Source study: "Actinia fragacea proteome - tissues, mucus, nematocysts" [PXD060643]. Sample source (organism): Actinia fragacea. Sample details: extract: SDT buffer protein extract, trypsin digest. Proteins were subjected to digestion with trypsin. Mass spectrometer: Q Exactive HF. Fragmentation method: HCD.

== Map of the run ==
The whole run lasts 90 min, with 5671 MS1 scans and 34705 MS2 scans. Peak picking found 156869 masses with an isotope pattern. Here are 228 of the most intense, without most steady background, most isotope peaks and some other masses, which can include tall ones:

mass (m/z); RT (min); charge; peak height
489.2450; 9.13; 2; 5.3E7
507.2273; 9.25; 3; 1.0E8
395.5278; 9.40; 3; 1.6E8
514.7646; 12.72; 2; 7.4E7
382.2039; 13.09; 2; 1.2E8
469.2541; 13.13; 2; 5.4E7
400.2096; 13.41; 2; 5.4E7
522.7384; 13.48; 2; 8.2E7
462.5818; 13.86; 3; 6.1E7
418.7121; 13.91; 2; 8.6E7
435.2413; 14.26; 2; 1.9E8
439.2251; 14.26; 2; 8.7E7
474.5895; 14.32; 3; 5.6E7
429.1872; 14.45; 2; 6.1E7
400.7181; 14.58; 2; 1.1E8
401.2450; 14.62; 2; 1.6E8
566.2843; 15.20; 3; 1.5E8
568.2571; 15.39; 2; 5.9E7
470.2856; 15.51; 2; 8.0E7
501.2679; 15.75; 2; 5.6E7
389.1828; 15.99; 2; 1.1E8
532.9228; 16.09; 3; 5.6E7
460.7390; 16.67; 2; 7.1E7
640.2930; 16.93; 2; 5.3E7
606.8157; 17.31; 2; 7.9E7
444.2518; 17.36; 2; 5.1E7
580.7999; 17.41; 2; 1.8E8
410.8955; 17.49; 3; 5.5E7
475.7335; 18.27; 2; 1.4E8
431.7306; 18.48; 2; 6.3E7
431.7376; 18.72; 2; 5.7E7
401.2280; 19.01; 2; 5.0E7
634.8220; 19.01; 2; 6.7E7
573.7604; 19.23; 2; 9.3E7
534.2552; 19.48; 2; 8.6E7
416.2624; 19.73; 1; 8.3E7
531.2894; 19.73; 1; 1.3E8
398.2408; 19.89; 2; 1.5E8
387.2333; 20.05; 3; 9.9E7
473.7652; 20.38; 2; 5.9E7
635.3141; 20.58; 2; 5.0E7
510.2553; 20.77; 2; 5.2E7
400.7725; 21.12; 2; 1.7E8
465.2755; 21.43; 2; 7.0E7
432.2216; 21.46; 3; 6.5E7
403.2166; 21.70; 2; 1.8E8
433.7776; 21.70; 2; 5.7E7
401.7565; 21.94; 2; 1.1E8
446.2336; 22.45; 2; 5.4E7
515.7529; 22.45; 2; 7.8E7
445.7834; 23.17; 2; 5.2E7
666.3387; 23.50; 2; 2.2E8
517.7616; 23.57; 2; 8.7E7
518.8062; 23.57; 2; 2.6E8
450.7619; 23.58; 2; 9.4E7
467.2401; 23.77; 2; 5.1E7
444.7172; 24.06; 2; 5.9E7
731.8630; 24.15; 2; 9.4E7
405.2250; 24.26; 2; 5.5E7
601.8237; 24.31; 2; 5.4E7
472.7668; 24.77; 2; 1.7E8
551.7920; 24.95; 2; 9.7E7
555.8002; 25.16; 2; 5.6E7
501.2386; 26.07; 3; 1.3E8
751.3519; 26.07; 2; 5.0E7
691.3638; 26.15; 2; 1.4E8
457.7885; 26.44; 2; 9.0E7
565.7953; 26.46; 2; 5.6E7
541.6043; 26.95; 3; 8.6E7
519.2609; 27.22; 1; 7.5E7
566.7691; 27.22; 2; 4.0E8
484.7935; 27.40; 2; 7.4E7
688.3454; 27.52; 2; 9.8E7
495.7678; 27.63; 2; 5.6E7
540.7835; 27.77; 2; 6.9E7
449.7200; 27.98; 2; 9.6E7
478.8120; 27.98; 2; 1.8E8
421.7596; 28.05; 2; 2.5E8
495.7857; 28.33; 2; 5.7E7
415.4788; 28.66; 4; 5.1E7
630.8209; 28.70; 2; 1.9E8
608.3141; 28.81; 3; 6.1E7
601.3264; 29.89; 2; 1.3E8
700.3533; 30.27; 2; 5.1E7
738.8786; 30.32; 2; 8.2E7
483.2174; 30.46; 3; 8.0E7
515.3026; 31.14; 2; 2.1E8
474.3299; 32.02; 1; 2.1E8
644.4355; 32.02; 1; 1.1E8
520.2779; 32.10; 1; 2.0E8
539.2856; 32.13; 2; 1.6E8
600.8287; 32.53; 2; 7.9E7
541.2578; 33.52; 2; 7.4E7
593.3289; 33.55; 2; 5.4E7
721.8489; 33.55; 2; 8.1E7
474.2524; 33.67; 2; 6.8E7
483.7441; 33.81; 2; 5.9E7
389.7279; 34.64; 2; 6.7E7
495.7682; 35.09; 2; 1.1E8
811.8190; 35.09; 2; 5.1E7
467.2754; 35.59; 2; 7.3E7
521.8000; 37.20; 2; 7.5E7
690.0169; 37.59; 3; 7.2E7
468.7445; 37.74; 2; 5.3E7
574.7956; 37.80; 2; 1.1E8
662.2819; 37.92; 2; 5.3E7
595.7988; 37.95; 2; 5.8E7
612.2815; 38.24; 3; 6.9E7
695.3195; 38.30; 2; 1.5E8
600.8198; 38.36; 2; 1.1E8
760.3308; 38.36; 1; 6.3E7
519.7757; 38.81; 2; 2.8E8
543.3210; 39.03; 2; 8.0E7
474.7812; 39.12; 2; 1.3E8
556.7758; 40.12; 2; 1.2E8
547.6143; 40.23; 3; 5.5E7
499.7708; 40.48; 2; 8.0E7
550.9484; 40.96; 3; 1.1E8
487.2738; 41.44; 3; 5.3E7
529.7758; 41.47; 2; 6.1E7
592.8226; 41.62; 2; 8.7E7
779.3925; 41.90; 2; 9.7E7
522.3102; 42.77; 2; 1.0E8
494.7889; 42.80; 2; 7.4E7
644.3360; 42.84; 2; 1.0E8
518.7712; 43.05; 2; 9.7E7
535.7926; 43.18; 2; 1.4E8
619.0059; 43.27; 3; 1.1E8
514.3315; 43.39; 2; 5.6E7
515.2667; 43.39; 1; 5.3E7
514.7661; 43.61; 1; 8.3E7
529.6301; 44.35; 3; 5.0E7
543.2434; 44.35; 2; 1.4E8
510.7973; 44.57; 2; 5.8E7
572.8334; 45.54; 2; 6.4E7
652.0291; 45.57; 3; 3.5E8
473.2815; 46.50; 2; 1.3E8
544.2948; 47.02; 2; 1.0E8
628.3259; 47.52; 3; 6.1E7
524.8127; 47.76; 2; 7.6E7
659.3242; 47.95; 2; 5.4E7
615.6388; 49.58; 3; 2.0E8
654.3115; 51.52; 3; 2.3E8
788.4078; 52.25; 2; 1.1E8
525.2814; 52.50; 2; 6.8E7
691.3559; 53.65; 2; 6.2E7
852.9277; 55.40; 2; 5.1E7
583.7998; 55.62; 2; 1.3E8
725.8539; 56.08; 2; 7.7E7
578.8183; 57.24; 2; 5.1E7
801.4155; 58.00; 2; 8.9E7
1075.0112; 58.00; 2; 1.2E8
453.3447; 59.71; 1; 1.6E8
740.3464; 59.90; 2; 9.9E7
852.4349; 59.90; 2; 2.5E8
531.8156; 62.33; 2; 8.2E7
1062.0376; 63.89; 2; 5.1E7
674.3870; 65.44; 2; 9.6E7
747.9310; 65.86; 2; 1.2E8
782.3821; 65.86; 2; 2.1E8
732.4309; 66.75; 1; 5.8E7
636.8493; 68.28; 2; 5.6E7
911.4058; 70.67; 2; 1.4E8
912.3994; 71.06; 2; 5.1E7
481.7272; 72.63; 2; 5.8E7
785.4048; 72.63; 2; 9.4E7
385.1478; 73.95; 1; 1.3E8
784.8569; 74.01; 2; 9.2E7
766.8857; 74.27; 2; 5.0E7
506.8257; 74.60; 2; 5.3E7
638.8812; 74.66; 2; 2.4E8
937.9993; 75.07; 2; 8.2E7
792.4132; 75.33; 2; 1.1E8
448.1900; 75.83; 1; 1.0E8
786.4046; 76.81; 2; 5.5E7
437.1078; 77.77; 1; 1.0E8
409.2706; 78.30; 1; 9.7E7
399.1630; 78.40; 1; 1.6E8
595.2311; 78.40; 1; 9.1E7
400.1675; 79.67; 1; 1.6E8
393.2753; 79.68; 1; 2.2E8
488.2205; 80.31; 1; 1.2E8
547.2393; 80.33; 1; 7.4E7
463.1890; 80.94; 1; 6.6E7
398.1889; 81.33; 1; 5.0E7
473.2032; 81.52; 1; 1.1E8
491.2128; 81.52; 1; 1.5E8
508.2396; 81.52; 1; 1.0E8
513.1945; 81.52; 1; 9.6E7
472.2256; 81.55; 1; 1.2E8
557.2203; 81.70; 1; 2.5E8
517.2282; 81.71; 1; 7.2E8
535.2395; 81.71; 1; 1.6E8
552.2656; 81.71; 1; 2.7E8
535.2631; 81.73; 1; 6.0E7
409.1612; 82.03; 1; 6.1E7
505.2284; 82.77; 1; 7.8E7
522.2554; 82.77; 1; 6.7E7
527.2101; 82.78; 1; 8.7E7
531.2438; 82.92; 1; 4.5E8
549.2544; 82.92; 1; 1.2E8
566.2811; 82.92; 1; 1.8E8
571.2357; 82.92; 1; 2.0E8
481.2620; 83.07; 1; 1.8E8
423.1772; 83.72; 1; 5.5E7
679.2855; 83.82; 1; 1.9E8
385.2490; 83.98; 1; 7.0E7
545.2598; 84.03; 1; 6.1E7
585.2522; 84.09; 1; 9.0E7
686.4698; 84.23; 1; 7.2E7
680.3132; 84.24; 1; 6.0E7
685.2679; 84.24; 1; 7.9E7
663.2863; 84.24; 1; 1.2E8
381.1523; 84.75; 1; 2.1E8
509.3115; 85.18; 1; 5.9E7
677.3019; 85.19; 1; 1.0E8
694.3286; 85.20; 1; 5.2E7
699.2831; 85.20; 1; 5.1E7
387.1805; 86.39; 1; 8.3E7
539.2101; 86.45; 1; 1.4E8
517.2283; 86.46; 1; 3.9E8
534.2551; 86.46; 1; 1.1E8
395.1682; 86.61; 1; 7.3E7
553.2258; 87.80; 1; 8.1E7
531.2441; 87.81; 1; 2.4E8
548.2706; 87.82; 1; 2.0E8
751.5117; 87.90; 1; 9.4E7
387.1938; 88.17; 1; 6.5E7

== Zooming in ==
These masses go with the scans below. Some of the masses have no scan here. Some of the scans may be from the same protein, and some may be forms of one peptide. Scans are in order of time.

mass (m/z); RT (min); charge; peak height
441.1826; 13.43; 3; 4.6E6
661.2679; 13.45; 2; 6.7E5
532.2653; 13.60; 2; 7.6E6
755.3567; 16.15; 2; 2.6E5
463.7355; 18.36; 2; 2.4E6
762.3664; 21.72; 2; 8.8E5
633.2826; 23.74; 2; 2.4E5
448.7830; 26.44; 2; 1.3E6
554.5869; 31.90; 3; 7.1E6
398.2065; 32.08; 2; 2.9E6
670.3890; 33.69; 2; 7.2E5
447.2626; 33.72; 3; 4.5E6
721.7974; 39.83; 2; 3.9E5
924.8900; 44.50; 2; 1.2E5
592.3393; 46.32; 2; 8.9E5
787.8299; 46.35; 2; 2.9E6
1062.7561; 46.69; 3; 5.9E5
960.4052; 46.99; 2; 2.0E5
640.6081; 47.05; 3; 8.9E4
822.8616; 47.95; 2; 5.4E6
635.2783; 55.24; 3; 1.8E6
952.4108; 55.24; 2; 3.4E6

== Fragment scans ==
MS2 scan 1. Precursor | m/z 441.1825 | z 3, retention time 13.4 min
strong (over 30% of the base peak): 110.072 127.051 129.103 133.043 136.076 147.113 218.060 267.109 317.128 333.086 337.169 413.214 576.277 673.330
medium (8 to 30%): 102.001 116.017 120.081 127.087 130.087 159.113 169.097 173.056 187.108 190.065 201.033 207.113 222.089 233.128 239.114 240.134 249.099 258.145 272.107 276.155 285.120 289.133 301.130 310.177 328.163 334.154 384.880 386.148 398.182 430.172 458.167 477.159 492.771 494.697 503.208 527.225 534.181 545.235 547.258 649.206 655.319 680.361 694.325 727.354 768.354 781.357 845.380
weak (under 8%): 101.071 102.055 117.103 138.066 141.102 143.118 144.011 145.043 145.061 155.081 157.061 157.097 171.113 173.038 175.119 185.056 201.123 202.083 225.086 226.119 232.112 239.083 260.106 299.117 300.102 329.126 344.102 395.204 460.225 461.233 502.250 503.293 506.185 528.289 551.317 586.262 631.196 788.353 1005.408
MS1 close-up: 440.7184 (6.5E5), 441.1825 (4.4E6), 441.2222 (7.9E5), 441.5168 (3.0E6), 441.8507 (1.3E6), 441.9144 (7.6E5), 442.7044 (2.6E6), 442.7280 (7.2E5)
Annotation:
673.330 y(5)
133.043 a(1)
337.169 y(5) 2+
317.128 b(3)
218.060 b(2)
129.103 y(1)-H2O
413.214 y(3)
110.072 immonium H
333.086 int. C[Carbamidomethyl]GD
576.277 y(4)
136.076 immonium Y
147.113 y(1)
267.109 int. HE
301.130 int. YH
289.133 a(3)
398.182 int. PYH
276.155 y(2)
258.145 y(2)-H2O
130.087 y(1)-NH3
527.225 int. PYHE
503.208 y(8) 2+
190.065 a(2)
173.056 int. GD
845.380 y(7)
649.206 b(6)
430.172 int. YHE
207.113 y(3) 2+
328.163 y(5)-H2O 2+
477.159 b(4)
494.697 y(8)-NH3 2+
239.114 int. HE-CO
249.099 int. HE-H2O
534.181 b(5)
655.319 y(5)-H2O
157.097 int. GV
1005.408 y(8)
506.185 a(5)
102.055 immonium E
260.106 int. VC[Carbamidomethyl]
145.061 int. GD-CO
788.353 y(6)
395.204 y(3)-H2O
631.196 b(6)-H2O
299.117 b(3)-H2O
232.112 int. VC[Carbamidomethyl]-CO
Peptide matches:
* C[Carbamidomethyl]GVC[Carbamidomethyl]GDPYHEK | firm
From: Uncharacterized protein LOC116290838 (LOC116290838, A0A6P8HMD9, Actinia tenebrosa)

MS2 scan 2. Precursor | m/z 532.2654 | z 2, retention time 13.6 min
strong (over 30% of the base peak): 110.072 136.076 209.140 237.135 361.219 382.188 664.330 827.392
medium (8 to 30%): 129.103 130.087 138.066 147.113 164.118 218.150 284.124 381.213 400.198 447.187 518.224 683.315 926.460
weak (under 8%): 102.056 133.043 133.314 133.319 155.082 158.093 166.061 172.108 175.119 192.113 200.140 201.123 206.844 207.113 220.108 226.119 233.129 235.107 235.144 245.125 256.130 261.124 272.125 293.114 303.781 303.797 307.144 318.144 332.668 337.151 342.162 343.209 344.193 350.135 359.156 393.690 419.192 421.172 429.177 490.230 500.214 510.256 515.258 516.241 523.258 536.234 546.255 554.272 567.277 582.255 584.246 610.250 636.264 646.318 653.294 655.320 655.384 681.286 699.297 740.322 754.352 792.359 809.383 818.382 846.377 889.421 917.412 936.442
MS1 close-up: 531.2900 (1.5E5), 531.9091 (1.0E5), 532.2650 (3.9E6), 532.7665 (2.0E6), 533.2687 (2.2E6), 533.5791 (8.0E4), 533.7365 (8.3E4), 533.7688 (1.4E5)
Annotation:
209.140 a(2)
110.072 immonium H
237.135 b(2)
827.392 y(7)
664.330 y(6)
382.188 b(3)-H2O
136.076 immonium Y
147.113 y(1)
129.103 y(1)-H2O
683.315 b(6)
447.187 int. YPGE
400.198 b(3)
381.213 y(3)
218.150 y(2)
130.087 y(1)-NH3
926.460 y(8)
284.124 int. PGE
518.224 int. PGEYA
846.377 b(7)
809.383 y(7)-H2O
567.277 y(5)
818.382 a(7)
554.272 b(5)
646.318 y(6)-H2O
917.412 b(8)
200.140 y(2)-H2O
510.256 y(4)
233.129 int. YP-CO
350.135 int. GEY
102.056 immonium E
155.082 int. PG
342.162 b(6) 2+
655.320 a(6)
889.421 a(8)
261.124 int. YP
523.258 precursor-H2O 2+
332.668 y(6) 2+
207.113 int. YA-CO
293.114 int. EY
421.172 int. GEYA
235.107 int. YA
201.123 y(2)-NH3
318.144 int. YPG
Peptide matches:
* HVYPGEYAK | firm
From: Uncharacterized protein LOC116290838 (LOC116290838, A0A6P8HMD9, Actinia tenebrosa)

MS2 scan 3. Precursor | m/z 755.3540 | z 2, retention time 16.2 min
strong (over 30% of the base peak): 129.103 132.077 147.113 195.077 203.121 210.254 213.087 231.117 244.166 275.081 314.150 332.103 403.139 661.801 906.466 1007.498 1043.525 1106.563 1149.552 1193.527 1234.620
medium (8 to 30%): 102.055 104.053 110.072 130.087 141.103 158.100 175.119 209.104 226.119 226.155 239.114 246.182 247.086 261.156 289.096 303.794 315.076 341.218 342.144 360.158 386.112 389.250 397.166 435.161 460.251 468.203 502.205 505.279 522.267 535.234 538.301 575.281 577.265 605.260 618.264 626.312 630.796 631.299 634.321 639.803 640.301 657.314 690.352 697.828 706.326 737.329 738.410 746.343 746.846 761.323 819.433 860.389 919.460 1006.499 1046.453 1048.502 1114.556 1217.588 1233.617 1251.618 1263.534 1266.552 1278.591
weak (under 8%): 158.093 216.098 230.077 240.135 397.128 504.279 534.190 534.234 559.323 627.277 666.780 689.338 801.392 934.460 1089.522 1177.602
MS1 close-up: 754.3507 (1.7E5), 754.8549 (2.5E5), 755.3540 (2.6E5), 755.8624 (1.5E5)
Annotation:
1007.498 y(8) 13C
275.081 b(2)
1234.620 y(11) 13C
147.113 y(1)
129.103 y(1)-H2O
403.139 b(4)
332.103 b(3)
1006.499 y(8)
130.087 y(1)-NH3
1233.617 y(11)
389.250 y(3)
690.352 y(5)
505.279 y(4) 13C
386.112 b(4)-NH3
261.156 y(2)
247.086 a(2)
919.460 y(7)
315.076 b(3)-NH3
502.205 b(5)
504.279 y(4)
801.392 y(6)-NH3
Peptide matches:
* NC[Carbamidomethyl]GAVSTQWDKNK with an M+2 precursor | firm
From: Uncharacterized protein LOC116290838 (LOC116290838, A0A6P8HMD9, Actinia tenebrosa)

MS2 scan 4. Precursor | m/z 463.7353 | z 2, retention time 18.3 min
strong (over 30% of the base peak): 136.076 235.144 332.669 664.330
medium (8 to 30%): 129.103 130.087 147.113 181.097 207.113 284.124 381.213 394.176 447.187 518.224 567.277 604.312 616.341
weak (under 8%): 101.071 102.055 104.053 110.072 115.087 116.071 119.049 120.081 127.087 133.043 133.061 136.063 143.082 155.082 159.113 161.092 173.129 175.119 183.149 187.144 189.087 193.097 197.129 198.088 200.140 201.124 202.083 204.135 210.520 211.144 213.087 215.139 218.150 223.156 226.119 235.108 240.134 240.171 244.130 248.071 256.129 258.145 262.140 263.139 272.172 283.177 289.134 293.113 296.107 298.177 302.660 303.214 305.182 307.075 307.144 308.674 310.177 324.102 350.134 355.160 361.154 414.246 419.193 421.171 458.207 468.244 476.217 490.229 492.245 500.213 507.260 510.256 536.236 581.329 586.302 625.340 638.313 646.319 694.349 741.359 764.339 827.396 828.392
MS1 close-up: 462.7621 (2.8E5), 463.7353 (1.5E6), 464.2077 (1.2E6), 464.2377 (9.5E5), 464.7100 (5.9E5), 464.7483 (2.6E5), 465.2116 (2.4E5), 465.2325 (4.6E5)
Against scan 2, the neutral mass is about 137.06 Da lighter. Shared peaks include scan 2's y(1), y(2), y(3), y(4), y(5), y(6), y(6) 2+ and y(7). Moved by the same mass: scan 2's b(3) to 263.139 (b(2) here).
Annotation:
136.076 immonium Y
664.330 y(6)
235.144 a(2)
332.669 y(6) 2+
129.103 y(1)-H2O
284.124 int. PGE
147.113 y(1)
567.277 y(5)
447.187 int. YPGE
518.224 int. PGEYA
381.213 y(3)
207.113 int. YA-CO
130.087 y(1)-NH3
155.082 int. PG
263.139 b(2)
102.055 immonium E
218.150 y(2)
646.319 y(6)-H2O
127.087 int. PG-CO
350.134 int. GEY
510.256 y(4)
827.396 y(7)
421.171 int. GEYA
293.113 int. EY
235.108 int. YA
201.124 y(2)-NH3
200.140 y(2)-H2O
492.245 y(4)-H2O
Peptide matches:
* VYPGEYAK | firm
From: Uncharacterized protein LOC116290838 (LOC116290838, A0A6P8HMD9, Actinia tenebrosa)

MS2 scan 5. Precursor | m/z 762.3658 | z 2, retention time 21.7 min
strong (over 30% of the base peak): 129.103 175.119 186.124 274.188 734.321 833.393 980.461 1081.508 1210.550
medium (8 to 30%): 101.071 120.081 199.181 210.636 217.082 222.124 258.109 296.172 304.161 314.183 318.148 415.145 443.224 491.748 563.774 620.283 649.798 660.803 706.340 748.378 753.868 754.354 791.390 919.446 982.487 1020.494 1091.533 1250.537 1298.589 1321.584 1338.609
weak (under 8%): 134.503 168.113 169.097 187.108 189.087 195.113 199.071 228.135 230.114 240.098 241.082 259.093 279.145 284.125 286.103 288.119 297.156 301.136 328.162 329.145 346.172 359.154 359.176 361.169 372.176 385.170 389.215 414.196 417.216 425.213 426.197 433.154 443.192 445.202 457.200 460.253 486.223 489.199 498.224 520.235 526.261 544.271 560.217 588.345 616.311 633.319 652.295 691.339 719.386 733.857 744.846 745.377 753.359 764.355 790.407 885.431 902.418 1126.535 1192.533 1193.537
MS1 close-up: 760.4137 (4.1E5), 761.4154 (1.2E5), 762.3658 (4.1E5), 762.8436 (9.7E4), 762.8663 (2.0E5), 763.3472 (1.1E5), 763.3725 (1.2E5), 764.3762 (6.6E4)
Annotation:
274.188 y(2)
1210.550 y(10)
1081.508 y(9)
980.461 y(8)
734.321 y(6)
186.124 b(2)
833.393 y(7)
175.119 y(1)
1338.609 y(11)
314.183 b(3)
443.224 b(4)
660.803 y(11)-H2O 2+
1321.584 y(11)-NH3
258.109 int. QE
296.172 b(3)-H2O
620.283 y(5)
101.071 immonium Q
120.081 immonium F
1250.537 b(11)
526.261 b(5)-H2O
753.359 precursor-H2O 2+
790.407 b(7)
346.172 b(6) 2+
544.271 b(5)
169.097 b(2)-NH3
426.197 b(4)-NH3
1193.537 y(10)-NH3
460.253 y(4)
1192.533 y(10)-H2O
425.213 b(4)-H2O
691.339 b(6)
297.156 b(3)-NH3
230.114 int. QE-CO
389.215 y(3)
733.857 y(12) 2+
240.098 int. QE-H2O
359.154 y(6)-NH3 2+
168.113 b(2)-H2O
Peptide matches:
* GKQETFVNC[Carbamidomethyl]ADVR | firm
From: Uncharacterized protein LOC116290838 (LOC116290838, A0A6P8HMD9, Actinia tenebrosa)

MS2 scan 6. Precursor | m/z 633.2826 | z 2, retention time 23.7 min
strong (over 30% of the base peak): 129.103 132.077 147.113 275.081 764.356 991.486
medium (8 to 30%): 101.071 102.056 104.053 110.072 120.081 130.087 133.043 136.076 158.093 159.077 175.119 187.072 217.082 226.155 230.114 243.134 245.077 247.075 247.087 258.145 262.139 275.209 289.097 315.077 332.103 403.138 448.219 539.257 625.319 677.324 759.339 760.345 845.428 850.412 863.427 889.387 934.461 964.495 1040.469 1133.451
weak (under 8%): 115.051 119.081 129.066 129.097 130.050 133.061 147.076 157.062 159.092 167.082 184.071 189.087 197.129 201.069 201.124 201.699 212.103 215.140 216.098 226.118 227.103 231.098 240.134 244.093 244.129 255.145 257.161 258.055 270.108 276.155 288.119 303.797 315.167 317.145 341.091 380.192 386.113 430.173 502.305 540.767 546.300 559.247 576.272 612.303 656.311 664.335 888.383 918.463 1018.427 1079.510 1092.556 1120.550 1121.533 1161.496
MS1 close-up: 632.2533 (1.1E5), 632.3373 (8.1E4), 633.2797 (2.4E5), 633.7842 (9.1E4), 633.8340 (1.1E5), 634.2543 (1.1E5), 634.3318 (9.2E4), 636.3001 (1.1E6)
Annotation:
129.103 y(1)-H2O
764.356 y(6)
991.486 y(9)
275.081 b(2)
147.113 y(1)
863.427 y(7)
448.219 y(3)
332.103 b(3)
101.071 immonium Q
289.097 int. C[Carbamidomethyl]GA
130.087 y(1)-NH3
133.043 immonium C(cam)
258.145 int. AVS
262.139 y(2)
403.138 b(4)
934.461 y(8)
677.324 y(5)
315.077 b(3)-NH3
247.087 a(2)
244.129 y(2)-H2O
258.055 b(2)-NH3
240.134 int. AVS-H2O
576.272 y(4)
159.092 immonium W
559.247 y(4)-NH3
386.113 b(4)-NH3
315.167 int. GAVS
317.145 int. STQ
430.173 int. QWD
Peptide matches:
* NC[Carbamidomethyl]GAVSTQWDK | firm
From: Uncharacterized protein LOC116290838 (LOC116290838, A0A6P8HMD9, Actinia tenebrosa)

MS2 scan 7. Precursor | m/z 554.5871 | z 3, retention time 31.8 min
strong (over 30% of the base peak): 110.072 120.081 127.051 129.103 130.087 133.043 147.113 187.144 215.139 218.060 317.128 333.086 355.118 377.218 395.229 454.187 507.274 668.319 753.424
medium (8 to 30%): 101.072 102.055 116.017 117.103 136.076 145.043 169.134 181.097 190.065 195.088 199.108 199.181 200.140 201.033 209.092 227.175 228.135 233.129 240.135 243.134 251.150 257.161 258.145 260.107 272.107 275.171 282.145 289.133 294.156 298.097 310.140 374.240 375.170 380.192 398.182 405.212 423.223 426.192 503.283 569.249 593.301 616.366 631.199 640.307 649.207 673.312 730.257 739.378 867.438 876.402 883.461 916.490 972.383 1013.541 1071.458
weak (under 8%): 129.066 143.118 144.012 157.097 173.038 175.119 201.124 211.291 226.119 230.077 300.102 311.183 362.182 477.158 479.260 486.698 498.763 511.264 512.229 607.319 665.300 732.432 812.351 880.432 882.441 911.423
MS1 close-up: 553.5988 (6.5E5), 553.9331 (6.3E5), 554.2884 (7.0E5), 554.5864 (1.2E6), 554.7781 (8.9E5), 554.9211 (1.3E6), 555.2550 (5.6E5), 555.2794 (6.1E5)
Annotation:
218.060 b(2)
129.103 y(1)-H2O
133.043 a(1)
317.128 b(3)
110.072 immonium H
333.086 int. C[Carbamidomethyl]GD
147.113 y(1)
377.218 y(6) 2+
130.087 y(1)-NH3
753.424 y(6)
507.274 y(8) 2+
136.076 immonium Y
258.145 y(2)-NH3
289.133 a(3)
190.065 a(2)
616.366 y(5)
1013.541 y(8)
101.072 immonium Q
673.312 y(11) 2+
640.307 int. PYHLE
503.283 y(4)
739.378 int. PYHLEV
257.161 y(2)-H2O
275.171 y(2)
649.207 b(6)
398.182 int. PYH
374.240 y(3)
593.301 y(10) 2+
102.055 immonium E
631.199 b(6)-H2O
916.490 y(7)
380.192 int. HLE
511.264 int. PYHL
479.260 int. HLEV
498.763 y(8)-NH3 2+
477.158 b(4)
362.182 int. HLE-H2O
Peptide matches:
* C[Carbamidomethyl]GVC[Carbamidomethyl]GDPYHLEVQK | firm
From: Uncharacterized protein LOC116290838 (LOC116290838, A0A6P8HMD9, Actinia tenebrosa)

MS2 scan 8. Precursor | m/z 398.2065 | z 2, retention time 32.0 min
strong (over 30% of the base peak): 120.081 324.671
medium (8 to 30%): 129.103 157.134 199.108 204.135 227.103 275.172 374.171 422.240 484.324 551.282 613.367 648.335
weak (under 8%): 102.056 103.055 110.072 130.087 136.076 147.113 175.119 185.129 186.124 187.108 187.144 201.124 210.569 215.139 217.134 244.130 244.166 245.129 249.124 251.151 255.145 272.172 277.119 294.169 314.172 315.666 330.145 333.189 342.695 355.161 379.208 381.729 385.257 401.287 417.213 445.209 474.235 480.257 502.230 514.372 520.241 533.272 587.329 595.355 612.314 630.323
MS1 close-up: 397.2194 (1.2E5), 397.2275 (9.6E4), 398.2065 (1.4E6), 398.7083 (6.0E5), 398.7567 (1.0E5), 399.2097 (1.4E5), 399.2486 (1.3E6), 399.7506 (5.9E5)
Annotation:
120.081 immonium F
324.671 y(6) 2+
648.335 y(6)
551.282 y(5)
422.240 y(4)
227.103 int. PE
129.103 y(1)-H2O
204.135 y(2)
275.172 y(3)
374.171 b(3)
199.108 int. PE-CO
147.113 y(1)
533.272 y(5)-H2O
130.087 y(1)-NH3
217.134 a(2)
445.209 int. PEFA
186.124 y(2)-H2O
245.129 b(2)
315.666 y(6)-H2O 2+
502.230 int. PEFAG
277.119 int. EF
187.108 y(2)-NH3
630.323 y(6)-H2O
102.056 immonium E
249.124 int. EF-CO
Peptide matches:
* FPEFAGK | firm
From: Uncharacterized protein LOC116290838 (LOC116290838, A0A6P8HMD9, Actinia tenebrosa)

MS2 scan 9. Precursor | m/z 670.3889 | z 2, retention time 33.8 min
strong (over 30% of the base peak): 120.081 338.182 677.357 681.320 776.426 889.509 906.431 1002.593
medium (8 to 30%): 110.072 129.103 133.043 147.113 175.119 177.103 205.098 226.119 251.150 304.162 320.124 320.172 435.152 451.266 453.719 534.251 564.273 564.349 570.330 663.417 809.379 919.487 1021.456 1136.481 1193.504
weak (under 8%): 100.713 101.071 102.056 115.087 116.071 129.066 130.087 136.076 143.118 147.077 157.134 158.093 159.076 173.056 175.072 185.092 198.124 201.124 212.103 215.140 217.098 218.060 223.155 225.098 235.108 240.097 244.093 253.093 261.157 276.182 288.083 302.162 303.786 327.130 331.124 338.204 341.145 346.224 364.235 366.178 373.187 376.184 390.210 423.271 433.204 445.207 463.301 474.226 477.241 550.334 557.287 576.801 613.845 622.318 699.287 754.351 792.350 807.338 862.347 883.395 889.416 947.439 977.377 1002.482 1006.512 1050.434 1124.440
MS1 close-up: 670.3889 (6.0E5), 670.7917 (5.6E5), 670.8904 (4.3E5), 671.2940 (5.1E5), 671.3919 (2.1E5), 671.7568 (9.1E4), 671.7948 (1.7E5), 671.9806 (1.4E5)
Annotation:
889.509 y(9)
338.182 b(3)
776.426 y(8)
1002.593 y(10)
677.357 y(7)
110.072 immonium H
451.266 b(4)
175.119 y(1)
564.273 y(6)
320.172 b(3)-H2O
570.330 y(11) 2+
564.349 b(5)
663.417 b(6)
423.271 a(4)
373.187 y(4)-NH3
477.241 y(5)
613.845 y(12) 2+
463.301 int. HLLV
390.210 y(4)
201.124 b(2)
364.235 int. HLL
158.093 y(1)-NH3
Peptide matches:
* LSHLLVLSSGGTR | firm
From: Uncharacterized protein LOC116290838 (LOC116290838, A0A6P8HMD9, Actinia tenebrosa)

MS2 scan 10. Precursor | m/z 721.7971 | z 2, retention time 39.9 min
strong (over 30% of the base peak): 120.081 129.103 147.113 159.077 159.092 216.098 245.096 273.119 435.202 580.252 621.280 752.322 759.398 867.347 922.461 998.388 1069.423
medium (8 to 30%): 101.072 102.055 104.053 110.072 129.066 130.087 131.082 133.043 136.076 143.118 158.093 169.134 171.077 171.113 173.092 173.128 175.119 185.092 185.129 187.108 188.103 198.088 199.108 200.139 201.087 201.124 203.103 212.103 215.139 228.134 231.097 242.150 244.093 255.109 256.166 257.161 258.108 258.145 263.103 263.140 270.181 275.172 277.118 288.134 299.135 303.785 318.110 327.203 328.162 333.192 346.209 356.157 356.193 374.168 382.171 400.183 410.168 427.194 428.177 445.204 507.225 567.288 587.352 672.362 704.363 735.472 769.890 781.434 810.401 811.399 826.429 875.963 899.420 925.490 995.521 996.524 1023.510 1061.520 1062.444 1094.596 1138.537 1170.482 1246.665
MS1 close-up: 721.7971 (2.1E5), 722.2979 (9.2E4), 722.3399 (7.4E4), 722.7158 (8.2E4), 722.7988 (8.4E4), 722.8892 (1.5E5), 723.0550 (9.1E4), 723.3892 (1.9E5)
Annotation:
998.388 y(7)
435.202 y(3)
867.347 y(6)
1069.423 y(8)
129.103 y(1)-H2O
621.280 y(4)
752.322 y(5)
159.077 b(2)
147.113 y(1)
273.119 b(3)
159.092 immonium W
216.098 int. NT
1170.482 y(9)
427.194 b(5)-H2O
275.172 y(2)
130.087 y(1)-NH3
356.157 b(4)-H2O
101.072 immonium Q
374.168 b(4)
255.109 b(3)-H2O
173.092 int. TA
258.145 y(2)-NH3
257.161 y(2)-H2O
188.103 int. NT-CO
131.082 a(2)
104.053 immonium M
198.088 int. NT-H2O
428.177 b(5)-NH3
133.043 immonium C(cam)
445.204 b(5)
318.110 int. AMD
Peptide matches:
* TGNTAMDMWC[Carbamidomethyl]QK | firm
From: Uncharacterized protein LOC116290838 (LOC116290838, A0A6P8HMD9, Actinia tenebrosa)

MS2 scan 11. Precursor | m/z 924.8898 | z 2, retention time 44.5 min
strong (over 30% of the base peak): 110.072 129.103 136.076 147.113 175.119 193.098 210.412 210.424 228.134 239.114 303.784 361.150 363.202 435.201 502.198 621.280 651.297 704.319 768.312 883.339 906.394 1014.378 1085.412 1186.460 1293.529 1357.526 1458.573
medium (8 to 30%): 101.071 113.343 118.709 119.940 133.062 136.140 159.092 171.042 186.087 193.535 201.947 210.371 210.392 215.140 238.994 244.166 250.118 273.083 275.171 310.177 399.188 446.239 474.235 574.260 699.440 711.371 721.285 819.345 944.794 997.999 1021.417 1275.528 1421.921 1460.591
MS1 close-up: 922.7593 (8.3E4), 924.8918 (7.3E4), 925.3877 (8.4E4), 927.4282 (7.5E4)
Compared with scan 10, this peptide measures about 406.19 Da heavier. Shared peaks include scan 10's y(1), y(2), y(3) and y(4).
Annotation:
136.076 immonium Y
1014.378 y(7)
1357.526 y(11)
228.134 b(3)
1458.573 y(12)
147.113 y(1)
129.103 y(1)-H2O
621.280 y(4)
435.201 y(3)
1186.460 y(9)
1085.412 y(8)
704.319 y(5)-CH4SO
1293.529 y(11)-CH4SO
768.312 y(5)
883.339 y(6)
721.285 y(12)-NH3 2+
819.345 y(6)-CH4SO
101.071 immonium Q
159.092 immonium W
1021.417 y(8)-CH4SO
474.235 b(5)-H2O
275.171 y(2)
Peptide matches:
* IGGYTGNTAMDM[Oxidation]WC[Carbamidomethyl]QK | firm
From: Uncharacterized protein LOC116290838 (LOC116290838, A0A6P8HMD9, Actinia tenebrosa)

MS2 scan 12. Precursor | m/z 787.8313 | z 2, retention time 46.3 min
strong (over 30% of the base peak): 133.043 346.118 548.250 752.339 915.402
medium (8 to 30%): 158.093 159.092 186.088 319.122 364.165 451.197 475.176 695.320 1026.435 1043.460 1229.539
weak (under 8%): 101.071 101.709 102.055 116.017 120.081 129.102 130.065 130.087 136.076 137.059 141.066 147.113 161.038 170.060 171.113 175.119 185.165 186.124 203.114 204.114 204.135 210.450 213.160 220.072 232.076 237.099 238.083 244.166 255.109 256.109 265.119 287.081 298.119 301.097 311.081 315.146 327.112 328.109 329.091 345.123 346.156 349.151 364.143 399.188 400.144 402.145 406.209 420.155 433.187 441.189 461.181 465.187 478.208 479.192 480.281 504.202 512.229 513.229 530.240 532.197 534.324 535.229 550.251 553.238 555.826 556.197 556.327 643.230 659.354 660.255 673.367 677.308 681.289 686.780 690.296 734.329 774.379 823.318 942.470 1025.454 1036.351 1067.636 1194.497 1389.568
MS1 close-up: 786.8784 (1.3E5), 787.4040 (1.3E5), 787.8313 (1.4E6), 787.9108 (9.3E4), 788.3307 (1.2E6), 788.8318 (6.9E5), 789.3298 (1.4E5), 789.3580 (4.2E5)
Annotation:
548.250 y(5)
346.118 b(3)
915.402 y(8)
133.043 immonium C(cam)
752.339 y(7)
1026.435 y(9)-NH3
364.165 y(3)
158.093 a(2)
1229.539 y(10)
695.320 y(6)
1043.460 y(9)
186.088 b(2)
159.092 immonium W
451.197 y(4)
475.176 int. C[Carbamidomethyl]WQ
530.240 y(5)-H2O
204.135 y(2)
315.146 int. WQ
329.091 b(3)-NH3
129.102 y(1)-H2O
1389.568 y(11)
120.081 immonium F
327.112 int. PSC[Carbamidomethyl]-H2O
101.071 immonium Q
1025.454 y(9)-H2O
345.123 int. PSC[Carbamidomethyl]
232.076 int. AC[Carbamidomethyl]
532.197 b(4)
147.113 y(1)
660.255 b(5)
513.229 y(9)-H2O 2+
402.145 int. PSC[Carbamidomethyl]G
136.076 immonium Y
433.187 y(4)-H2O
328.109 b(3)-H2O
504.202 a(4)
677.308 y(6)-H2O
643.230 b(5)-NH3
823.318 b(6)
478.208 int. WQY
349.151 int. QYG
130.087 y(1)-NH3
535.229 int. WQYG
186.124 y(2)-H2O
346.156 y(3)-H2O
734.329 y(7)-H2O
686.780 y(11)-NH3 2+
Peptide matches:
* NAC[Carbamidomethyl]WQYGFPSC[Carbamidomethyl]GK | firm
From: Uncharacterized protein LOC116290838 (LOC116290838, A0A6P8HMD9, Actinia tenebrosa)

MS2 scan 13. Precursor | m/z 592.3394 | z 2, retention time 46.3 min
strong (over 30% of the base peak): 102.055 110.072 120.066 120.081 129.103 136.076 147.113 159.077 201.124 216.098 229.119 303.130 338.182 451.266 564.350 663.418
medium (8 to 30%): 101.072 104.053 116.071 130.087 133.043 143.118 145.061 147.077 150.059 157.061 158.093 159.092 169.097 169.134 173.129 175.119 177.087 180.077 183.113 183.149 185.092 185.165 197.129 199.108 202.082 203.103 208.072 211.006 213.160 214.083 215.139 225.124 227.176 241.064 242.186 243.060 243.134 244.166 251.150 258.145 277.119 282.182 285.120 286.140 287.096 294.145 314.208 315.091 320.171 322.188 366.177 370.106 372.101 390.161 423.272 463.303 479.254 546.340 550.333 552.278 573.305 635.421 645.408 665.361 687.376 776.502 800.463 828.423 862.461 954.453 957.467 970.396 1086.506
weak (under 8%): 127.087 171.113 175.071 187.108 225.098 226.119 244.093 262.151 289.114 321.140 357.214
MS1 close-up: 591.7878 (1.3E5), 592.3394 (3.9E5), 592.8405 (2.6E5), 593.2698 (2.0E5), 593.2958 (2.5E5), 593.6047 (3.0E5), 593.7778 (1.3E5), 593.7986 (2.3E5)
Relative to scan 9, the neutral mass is about 156.10 Da lighter. The peaks in common include scan 9's b(2), b(3), b(4), b(5) and b(6). Moved by the same mass: that scan's y(5) to 321.140 (y(4) here).
Annotation:
159.077 y(2)-H2O
216.098 y(3)-H2O
451.266 b(4)
564.350 b(5)
663.418 b(6)
201.124 b(2)
338.182 b(3)
120.066 y(1)
110.072 immonium H
102.055 y(1)-H2O
303.130 y(4)-H2O
177.087 y(2)
390.161 y(5)-H2O
202.082 int. SGG
423.272 a(4)
776.502 b(7)
320.171 b(3)-H2O
251.150 int. HL
183.113 b(2)-H2O
173.129 a(2)
213.160 int. LV
147.077 int. SS-CO
635.421 a(6)
145.061 int. SG
185.165 int. LV-CO
157.061 int. SS-H2O
227.176 int. LL
546.340 b(5)-H2O
645.408 b(6)-H2O
463.303 int. HLLV
175.071 int. SS
289.114 int. SSGG
225.098 int. SH
321.140 y(4)
Peptide matches:
* LSHLLVLSSGGT | firm
From: Uncharacterized protein LOC116290838 (LOC116290838, A0A6P8HMD9, Actinia tenebrosa)

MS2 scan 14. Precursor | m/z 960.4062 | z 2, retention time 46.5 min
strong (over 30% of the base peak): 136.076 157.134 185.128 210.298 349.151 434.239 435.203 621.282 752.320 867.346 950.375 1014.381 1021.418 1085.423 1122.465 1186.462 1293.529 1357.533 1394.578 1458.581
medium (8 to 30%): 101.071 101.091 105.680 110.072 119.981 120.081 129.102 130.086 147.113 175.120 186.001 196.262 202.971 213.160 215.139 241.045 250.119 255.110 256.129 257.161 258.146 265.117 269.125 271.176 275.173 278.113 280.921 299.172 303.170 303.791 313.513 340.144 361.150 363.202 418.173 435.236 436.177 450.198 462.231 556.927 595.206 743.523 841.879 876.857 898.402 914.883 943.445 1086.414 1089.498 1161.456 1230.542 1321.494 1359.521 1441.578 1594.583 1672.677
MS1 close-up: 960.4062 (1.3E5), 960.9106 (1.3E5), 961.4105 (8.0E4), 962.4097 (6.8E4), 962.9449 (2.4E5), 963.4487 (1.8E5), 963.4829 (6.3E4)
Compared with scan 11, this peptide measures about 71.03 Da heavier. Recurring here: scan 11's y(2), y(3), y(4), y(7), y(8), y(9), y(11) and y(12). Moved by the same mass: that scan's b(3) to 299.172 (b(4) here).
Annotation:
435.203 y(3)
157.134 a(2)
621.282 y(4)
1458.581 y(12)
1357.533 y(11)
136.076 immonium Y
1085.423 y(8)
1394.578 y(12)-CH4SO
1014.381 y(7)
867.346 y(6)
1293.529 y(11)-CH4SO
185.128 b(2)
752.320 y(5)
1122.465 y(9)-CH4SO
1021.418 y(8)-CH4SO
1186.462 y(9)
434.239 a(5)
299.172 b(4)
275.173 y(2)
147.113 y(1)
129.102 y(1)-H2O
258.146 y(2)-NH3
278.113 int. GGY
265.117 int. YT
130.086 y(1)-NH3
418.173 y(3)-NH3
257.161 y(2)-H2O
101.071 immonium Q
462.231 b(5)
271.176 a(4)
Peptide matches:
* AIGGYTGNTAM[Oxidation]DMWC[Carbamidomethyl]QK | firm
From: Uncharacterized protein LOC116290838 (LOC116290838, A0A6P8HMD9, Actinia tenebrosa)

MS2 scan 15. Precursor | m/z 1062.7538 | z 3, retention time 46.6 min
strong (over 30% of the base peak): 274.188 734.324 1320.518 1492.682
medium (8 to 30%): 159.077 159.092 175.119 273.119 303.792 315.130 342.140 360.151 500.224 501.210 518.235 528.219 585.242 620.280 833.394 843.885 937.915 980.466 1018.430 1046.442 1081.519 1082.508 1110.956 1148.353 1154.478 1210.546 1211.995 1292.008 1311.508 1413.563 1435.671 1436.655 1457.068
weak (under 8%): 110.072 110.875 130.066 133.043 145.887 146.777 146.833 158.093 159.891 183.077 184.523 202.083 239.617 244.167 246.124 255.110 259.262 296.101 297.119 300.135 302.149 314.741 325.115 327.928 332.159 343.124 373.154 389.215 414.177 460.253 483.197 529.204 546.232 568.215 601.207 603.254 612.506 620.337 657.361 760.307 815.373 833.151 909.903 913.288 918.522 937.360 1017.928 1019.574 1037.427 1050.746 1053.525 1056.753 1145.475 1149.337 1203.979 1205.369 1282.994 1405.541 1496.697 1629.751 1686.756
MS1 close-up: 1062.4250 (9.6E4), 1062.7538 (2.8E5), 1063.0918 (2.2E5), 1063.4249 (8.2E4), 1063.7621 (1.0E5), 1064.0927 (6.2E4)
Annotation:
274.188 y(2)
1320.518 y(24) 2+
1492.682 y(13)
734.324 y(6)
360.151 b(4)
1154.478 y(21) 2+
1046.442 y(19) 2+
273.119 b(3)
1211.995 y(22) 2+
1292.008 y(23) 2+
528.219 b(5)-H2O
1081.519 y(9)
833.394 y(7)
342.140 b(4)-H2O
1435.671 y(12)
1413.563 y(25) 2+
159.092 immonium W
980.466 y(8)
937.915 y(17) 2+
159.077 b(2)
620.280 y(5)
518.235 a(5)
1311.508 y(24)-H2O 2+
175.119 y(1)
1457.068 y(26) 2+
843.885 y(15) 2+
1018.430 y(18) 2+ 13C
1210.546 y(10)
1110.956 y(20) 2+
585.242 b(6)-H2O
815.373 y(14) 2+
202.083 int. NS
1056.753 precursor-NH3 3+
460.253 y(4)
546.232 b(5)
1017.928 y(18) 2+
332.159 a(4)
1686.756 y(15)
1037.427 y(19)-H2O 2+
529.204 b(5)-NH3
1629.751 y(14)
1145.475 y(21)-H2O 2+
343.124 b(4)-NH3
1282.994 y(23)-H2O 2+
158.093 y(1)-NH3
389.215 y(3)
110.072 immonium H
255.110 b(3)-H2O
133.043 immonium C(cam)
603.254 b(6)
Peptide matches:
* TGNSWGC[Carbamidomethyl]DSEGC[Carbamidomethyl]GMGHGPQETFVNC[Carbamidomethyl]ADVR with an M+1 precursor | firm
From: Uncharacterized protein LOC116290838 (LOC116290838, A0A6P8HMD9, Actinia tenebrosa)

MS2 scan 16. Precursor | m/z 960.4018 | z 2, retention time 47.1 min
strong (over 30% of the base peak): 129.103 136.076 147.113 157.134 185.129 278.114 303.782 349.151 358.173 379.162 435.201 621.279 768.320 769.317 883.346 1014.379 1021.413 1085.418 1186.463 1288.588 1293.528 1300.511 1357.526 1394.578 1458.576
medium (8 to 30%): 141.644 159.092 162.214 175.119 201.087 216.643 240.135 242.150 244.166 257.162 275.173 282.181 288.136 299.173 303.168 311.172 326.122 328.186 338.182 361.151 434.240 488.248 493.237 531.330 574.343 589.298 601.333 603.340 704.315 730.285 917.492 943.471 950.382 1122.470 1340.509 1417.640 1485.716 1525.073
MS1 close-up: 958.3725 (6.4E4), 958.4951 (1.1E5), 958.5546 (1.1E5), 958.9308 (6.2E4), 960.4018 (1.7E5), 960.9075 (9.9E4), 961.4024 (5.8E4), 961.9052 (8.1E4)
Same precursor as scan 14. A modification may sit on another residue here, which would move the fragments between the two sites. Recurring here: that scan's y(2), y(3), y(4), y(7), y(8), y(9), y(11) and y(12).
Annotation:
136.076 immonium Y
1014.379 y(7)
157.134 a(2)
1293.528 y(11)-CH4SO
435.201 y(3)
129.103 y(1)-H2O
1458.576 y(12)
1357.526 y(11)
1085.418 y(8)
621.279 y(4)
883.346 y(6)
1186.463 y(9)
1394.578 y(12)-CH4SO
147.113 y(1)
185.129 b(2)
278.114 int. GGY
379.162 int. GGYT
768.320 y(5)
1300.511 y(10)
275.173 y(2)
299.173 b(4)
1122.470 y(9)-CH4SO
1340.509 y(11)-NH3
950.382 y(7)-CH4SO
159.092 immonium W
257.162 y(2)-H2O
704.315 y(5)-CH4SO
242.150 b(3)
Peptide matches:
* AIGGYTGNTAMDM[Oxidation]WC[Carbamidomethyl]QK | good
From: Uncharacterized protein LOC116290838 (LOC116290838, A0A6P8HMD9, Actinia tenebrosa)

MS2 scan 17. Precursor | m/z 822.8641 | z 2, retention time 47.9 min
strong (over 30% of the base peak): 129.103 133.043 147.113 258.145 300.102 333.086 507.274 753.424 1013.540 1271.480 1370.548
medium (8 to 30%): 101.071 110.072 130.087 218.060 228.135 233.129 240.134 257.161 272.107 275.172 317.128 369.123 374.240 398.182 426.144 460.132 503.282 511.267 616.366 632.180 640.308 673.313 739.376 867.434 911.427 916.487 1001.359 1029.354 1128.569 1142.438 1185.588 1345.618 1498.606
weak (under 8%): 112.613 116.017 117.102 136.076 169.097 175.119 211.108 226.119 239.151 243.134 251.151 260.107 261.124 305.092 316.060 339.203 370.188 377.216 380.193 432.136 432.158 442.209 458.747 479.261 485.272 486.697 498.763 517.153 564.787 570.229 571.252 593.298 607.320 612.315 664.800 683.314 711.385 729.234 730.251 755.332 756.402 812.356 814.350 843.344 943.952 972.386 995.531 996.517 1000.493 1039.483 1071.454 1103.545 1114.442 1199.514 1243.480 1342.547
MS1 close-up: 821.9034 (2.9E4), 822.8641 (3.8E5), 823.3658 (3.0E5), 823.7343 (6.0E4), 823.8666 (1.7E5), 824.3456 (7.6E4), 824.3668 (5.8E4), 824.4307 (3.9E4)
Against scan 7, the neutral mass is about 17.03 Da lighter. The peaks in common include that scan's y(4), y(5), y(6), y(7), y(8), y(8) 2+, y(10) 2+ and y(11) 2+. Moved by the same mass: scan 7's b(3) to 300.102, b(4) to 460.132, b(6) to 632.180.
Annotation:
1013.540 y(8)
133.043 immonium C(cam)
333.086 int. C[Carbamidomethyl]GD
1271.480 b(11)
507.274 y(8) 2+
147.113 y(1)
753.424 y(6)
258.145 y(2)-NH3
129.103 y(1)-H2O
300.102 b(3)
1370.548 b(12)
272.107 a(3)
503.282 y(4)
616.366 y(5)
1185.588 y(10)
275.172 y(2)
640.308 int. PYHLE
673.313 y(11) 2+
374.240 y(3)
739.376 int. PYHLEV
130.087 y(1)-NH3
460.132 b(4)
1029.354 b(9)
257.161 y(2)-H2O
632.180 b(6)
1142.438 b(10)
101.071 immonium Q
1498.606 b(13)
233.129 int. PY-CO
110.072 immonium H
398.182 int. PYH
1001.359 a(9)
317.128 int. GVC[Carbamidomethyl]
916.487 y(7)
218.060 int. C[Carbamidomethyl]G
1128.569 y(9)
511.267 int. PYHL
1345.618 y(11)
228.135 int. VQ
593.298 y(10) 2+
996.517 y(8)-NH3
380.193 int. HLE
479.261 int. HLEV
664.800 y(11)-NH3 2+
485.272 y(4)-H2O
1342.547 a(12)
251.151 int. HL
995.531 y(8)-H2O
432.136 a(4)
729.234 b(7)
814.350 precursor-NH3 2+
564.787 y(9) 2+
458.747 y(7) 2+
498.763 y(8)-NH3 2+
517.153 b(5)
243.134 int. LE
1243.480 a(11)
1114.442 a(10)
261.124 int. PY
260.107 int. VC[Carbamidomethyl]
116.017 a(1)
136.076 immonium Y
Peptide matches:
* C[Pyro-carbamidomethyl]GVC[Carbamidomethyl]GDPYHLEVQK | fair
From: Uncharacterized protein LOC116290838 (LOC116290838, A0A6P8HMD9, Actinia tenebrosa), if the peptide is right

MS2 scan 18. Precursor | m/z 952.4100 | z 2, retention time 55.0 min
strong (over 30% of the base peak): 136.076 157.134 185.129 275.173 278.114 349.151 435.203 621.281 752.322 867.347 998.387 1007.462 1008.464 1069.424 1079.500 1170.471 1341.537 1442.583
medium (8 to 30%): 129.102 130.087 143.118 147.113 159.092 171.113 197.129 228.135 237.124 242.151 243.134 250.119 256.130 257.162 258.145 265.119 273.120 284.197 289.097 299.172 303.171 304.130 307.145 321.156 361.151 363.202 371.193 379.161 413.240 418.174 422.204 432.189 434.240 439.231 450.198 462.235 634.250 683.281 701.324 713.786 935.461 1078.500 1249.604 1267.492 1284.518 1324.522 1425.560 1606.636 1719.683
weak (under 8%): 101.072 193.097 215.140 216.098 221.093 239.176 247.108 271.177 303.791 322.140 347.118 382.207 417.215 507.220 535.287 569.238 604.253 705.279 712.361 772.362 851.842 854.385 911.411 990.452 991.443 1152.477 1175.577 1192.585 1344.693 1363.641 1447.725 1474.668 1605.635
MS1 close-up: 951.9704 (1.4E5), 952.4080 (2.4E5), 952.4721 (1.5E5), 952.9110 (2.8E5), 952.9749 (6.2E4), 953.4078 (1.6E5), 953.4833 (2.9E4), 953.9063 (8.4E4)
Against scan 16, the neutral mass is about 15.98 Da lighter. The peaks in common include that scan's b(2), b(3), b(4), y(1), y(2), y(3) and y(4). Shifted by that mass: that scan's y(5) to 752.322, y(6) to 867.347, y(7) to 998.387, y(8) to 1069.424, y(9) to 1170.471.
Annotation:
157.134 a(2)
435.203 y(3)
1341.537 y(11)
136.076 immonium Y
621.281 y(4)
1069.424 y(8)
867.347 y(6)
998.387 y(7)
752.322 y(5)
1442.583 y(12)
278.114 int. GGY
1170.471 y(9)
275.173 y(2)
185.129 b(2)
1284.518 y(10)
434.240 a(5)
299.172 b(4)
379.161 int. GGYT
129.102 y(1)-H2O
258.145 y(2)-NH3
418.174 y(3)-NH3
1324.522 y(11)-NH3
147.113 y(1)
159.092 immonium W
1719.683 y(15)
257.162 y(2)-H2O
242.151 b(3)
289.097 int. C[Carbamidomethyl]Q
1267.492 y(10)-NH3
1425.560 y(12)-NH3
1606.636 y(13) 13C
265.119 int. YT
130.087 y(1)-NH3
462.235 b(5)
237.124 int. YT-CO
273.120 int. TGN
634.250 y(10)-NH3 2+
228.135 int. IGG
304.130 int. TAM
322.140 int. GYT
347.118 int. WC[Carbamidomethyl]
271.177 a(4)
193.097 int. GY-CO
1605.635 y(13)
101.072 immonium Q
221.093 int. GY
216.098 int. NT
851.842 y(15)-NH3 2+
604.253 y(4)-NH3
247.108 int. YT-H2O
Peptide matches:
* AIGGYTGNTAMDMWC[Carbamidomethyl]QK | firm
From: Uncharacterized protein LOC116290838 (LOC116290838, A0A6P8HMD9, Actinia tenebrosa)
Another precursor seems to contribute: AVIEQNGLAPGGLNFDC[Carbamidomethyl]K/2 at m/z 951.97, with b(2) 171.113, b(3) 284.197, y(2) 307.145, b(4) 413.240, y(4) 569.238, y(5) 683.281, b(7) 712.361, y(9) 1007.462, y(10) 1078.500

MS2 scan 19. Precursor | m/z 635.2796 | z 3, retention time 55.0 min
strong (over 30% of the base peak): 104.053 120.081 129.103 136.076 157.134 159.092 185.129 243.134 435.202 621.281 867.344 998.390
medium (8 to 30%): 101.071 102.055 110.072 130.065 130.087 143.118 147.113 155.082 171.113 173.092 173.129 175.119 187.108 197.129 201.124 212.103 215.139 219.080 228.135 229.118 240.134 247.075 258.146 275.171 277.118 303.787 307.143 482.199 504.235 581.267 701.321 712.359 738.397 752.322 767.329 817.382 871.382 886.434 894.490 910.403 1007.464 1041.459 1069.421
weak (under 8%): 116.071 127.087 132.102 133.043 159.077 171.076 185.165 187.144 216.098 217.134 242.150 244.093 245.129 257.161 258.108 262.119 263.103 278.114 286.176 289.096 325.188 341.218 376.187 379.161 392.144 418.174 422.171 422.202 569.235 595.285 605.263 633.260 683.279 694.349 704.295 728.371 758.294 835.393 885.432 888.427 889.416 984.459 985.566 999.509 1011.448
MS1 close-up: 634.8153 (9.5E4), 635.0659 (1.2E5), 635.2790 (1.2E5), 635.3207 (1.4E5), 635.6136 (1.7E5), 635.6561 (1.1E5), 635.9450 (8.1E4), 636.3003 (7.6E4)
The same neutral mass as scan 18, at another charge and at about the same time. Shared peaks include scan 18's y(1), y(2), y(3), y(4), y(5), y(6), y(7) and y(8).
Annotation:
157.134 a(2)
136.076 immonium Y
435.202 y(3)
998.390 y(7)
129.103 y(1)-H2O
159.092 immonium W
185.129 b(2)
104.053 immonium M
867.344 y(6)
621.281 y(4)
752.322 y(5)
147.113 y(1)
258.146 y(2)-NH3
1069.421 y(8)
130.087 y(1)-NH3
817.382 b(9)-H2O
275.171 y(2)
101.071 immonium Q
228.135 int. IGG
242.150 b(3)
418.174 y(3)-NH3
133.043 immonium C(cam)
257.161 y(2)-H2O
835.393 b(9)
379.161 int. GGYT
888.427 b(10)-H2O
278.114 int. GGY
Peptide matches:
* AIGGYTGNTAMDMWC[Carbamidomethyl]QK | firm
From: Uncharacterized protein LOC116290838 (LOC116290838, A0A6P8HMD9, Actinia tenebrosa)

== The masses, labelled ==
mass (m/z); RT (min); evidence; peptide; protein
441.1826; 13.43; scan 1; C[Carbamidomethyl]GVC[Carbamidomethyl]GDPYHEK; Uncharacterized protein LOC116290838 (A0A6P8HMD9)
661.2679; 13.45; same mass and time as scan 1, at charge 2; C[Carbamidomethyl]GVC[Carbamidomethyl]GDPYHEK; Uncharacterized protein LOC116290838 (A0A6P8HMD9)
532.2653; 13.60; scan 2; HVYPGEYAK; Uncharacterized protein LOC116290838 (A0A6P8HMD9)
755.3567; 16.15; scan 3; NC[Carbamidomethyl]GAVSTQWDKNK with an M+2 precursor; Uncharacterized protein LOC116290838 (A0A6P8HMD9)
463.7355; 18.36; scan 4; VYPGEYAK; Uncharacterized protein LOC116290838 (A0A6P8HMD9)
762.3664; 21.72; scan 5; GKQETFVNC[Carbamidomethyl]ADVR; Uncharacterized protein LOC116290838 (A0A6P8HMD9)
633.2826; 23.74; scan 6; NC[Carbamidomethyl]GAVSTQWDK; Uncharacterized protein LOC116290838 (A0A6P8HMD9)
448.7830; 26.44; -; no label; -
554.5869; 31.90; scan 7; C[Carbamidomethyl]GVC[Carbamidomethyl]GDPYHLEVQK; Uncharacterized protein LOC116290838 (A0A6P8HMD9)
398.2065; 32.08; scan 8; FPEFAGK; Uncharacterized protein LOC116290838 (A0A6P8HMD9)
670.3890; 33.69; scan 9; LSHLLVLSSGGTR; Uncharacterized protein LOC116290838 (A0A6P8HMD9)
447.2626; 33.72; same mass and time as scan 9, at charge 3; LSHLLVLSSGGTR; Uncharacterized protein LOC116290838 (A0A6P8HMD9)
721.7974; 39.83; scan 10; TGNTAMDMWC[Carbamidomethyl]QK; Uncharacterized protein LOC116290838 (A0A6P8HMD9)
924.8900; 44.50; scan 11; IGGYTGNTAMDM[Oxidation]WC[Carbamidomethyl]QK; Uncharacterized protein LOC116290838 (A0A6P8HMD9)
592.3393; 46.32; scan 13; LSHLLVLSSGGT; Uncharacterized protein LOC116290838 (A0A6P8HMD9)
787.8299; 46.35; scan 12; NAC[Carbamidomethyl]WQYGFPSC[Carbamidomethyl]GK; Uncharacterized protein LOC116290838 (A0A6P8HMD9)
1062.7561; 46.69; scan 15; TGNSWGC[Carbamidomethyl]DSEGC[Carbamidomethyl]GMGHGPQETFVNC[Carbamidomethyl]ADVR with an M+1 precursor; Uncharacterized protein LOC116290838 (A0A6P8HMD9)
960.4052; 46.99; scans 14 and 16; AIGGYTGNTAM[Oxidation]DMWC[Carbamidomethyl]QK; Uncharacterized protein LOC116290838 (A0A6P8HMD9)
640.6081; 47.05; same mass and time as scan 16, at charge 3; AIGGYTGNTAMDM[Oxidation]WC[Carbamidomethyl]QK; Uncharacterized protein LOC116290838 (A0A6P8HMD9)
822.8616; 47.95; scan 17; C[Pyro-carbamidomethyl]GVC[Carbamidomethyl]GDPYHLEVQK (uncertain); Uncharacterized protein LOC116290838 (A0A6P8HMD9), if the peptide is right
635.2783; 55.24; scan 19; AIGGYTGNTAMDMWC[Carbamidomethyl]QK; Uncharacterized protein LOC116290838 (A0A6P8HMD9)
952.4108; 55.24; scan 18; AIGGYTGNTAMDMWC[Carbamidomethyl]QK; Uncharacterized protein LOC116290838 (A0A6P8HMD9)

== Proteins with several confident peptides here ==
- Scans 1, 2, 3, 4, 5, 6, 7, 8, 9, 10, 11, 12, 13, 14, 15, 16, 18 and 19: 15 peptides of Uncharacterized protein LOC116290838 (LOC116290838, A0A6P8HMD9, Actinia tenebrosa). These scans cover residues 38-44, 70-80, 84-92, 198-210, 254-270, 332-344, 352-364, 367-380, 433-445 and 481-509 of its 576 residues. Scan 17 may belong here too.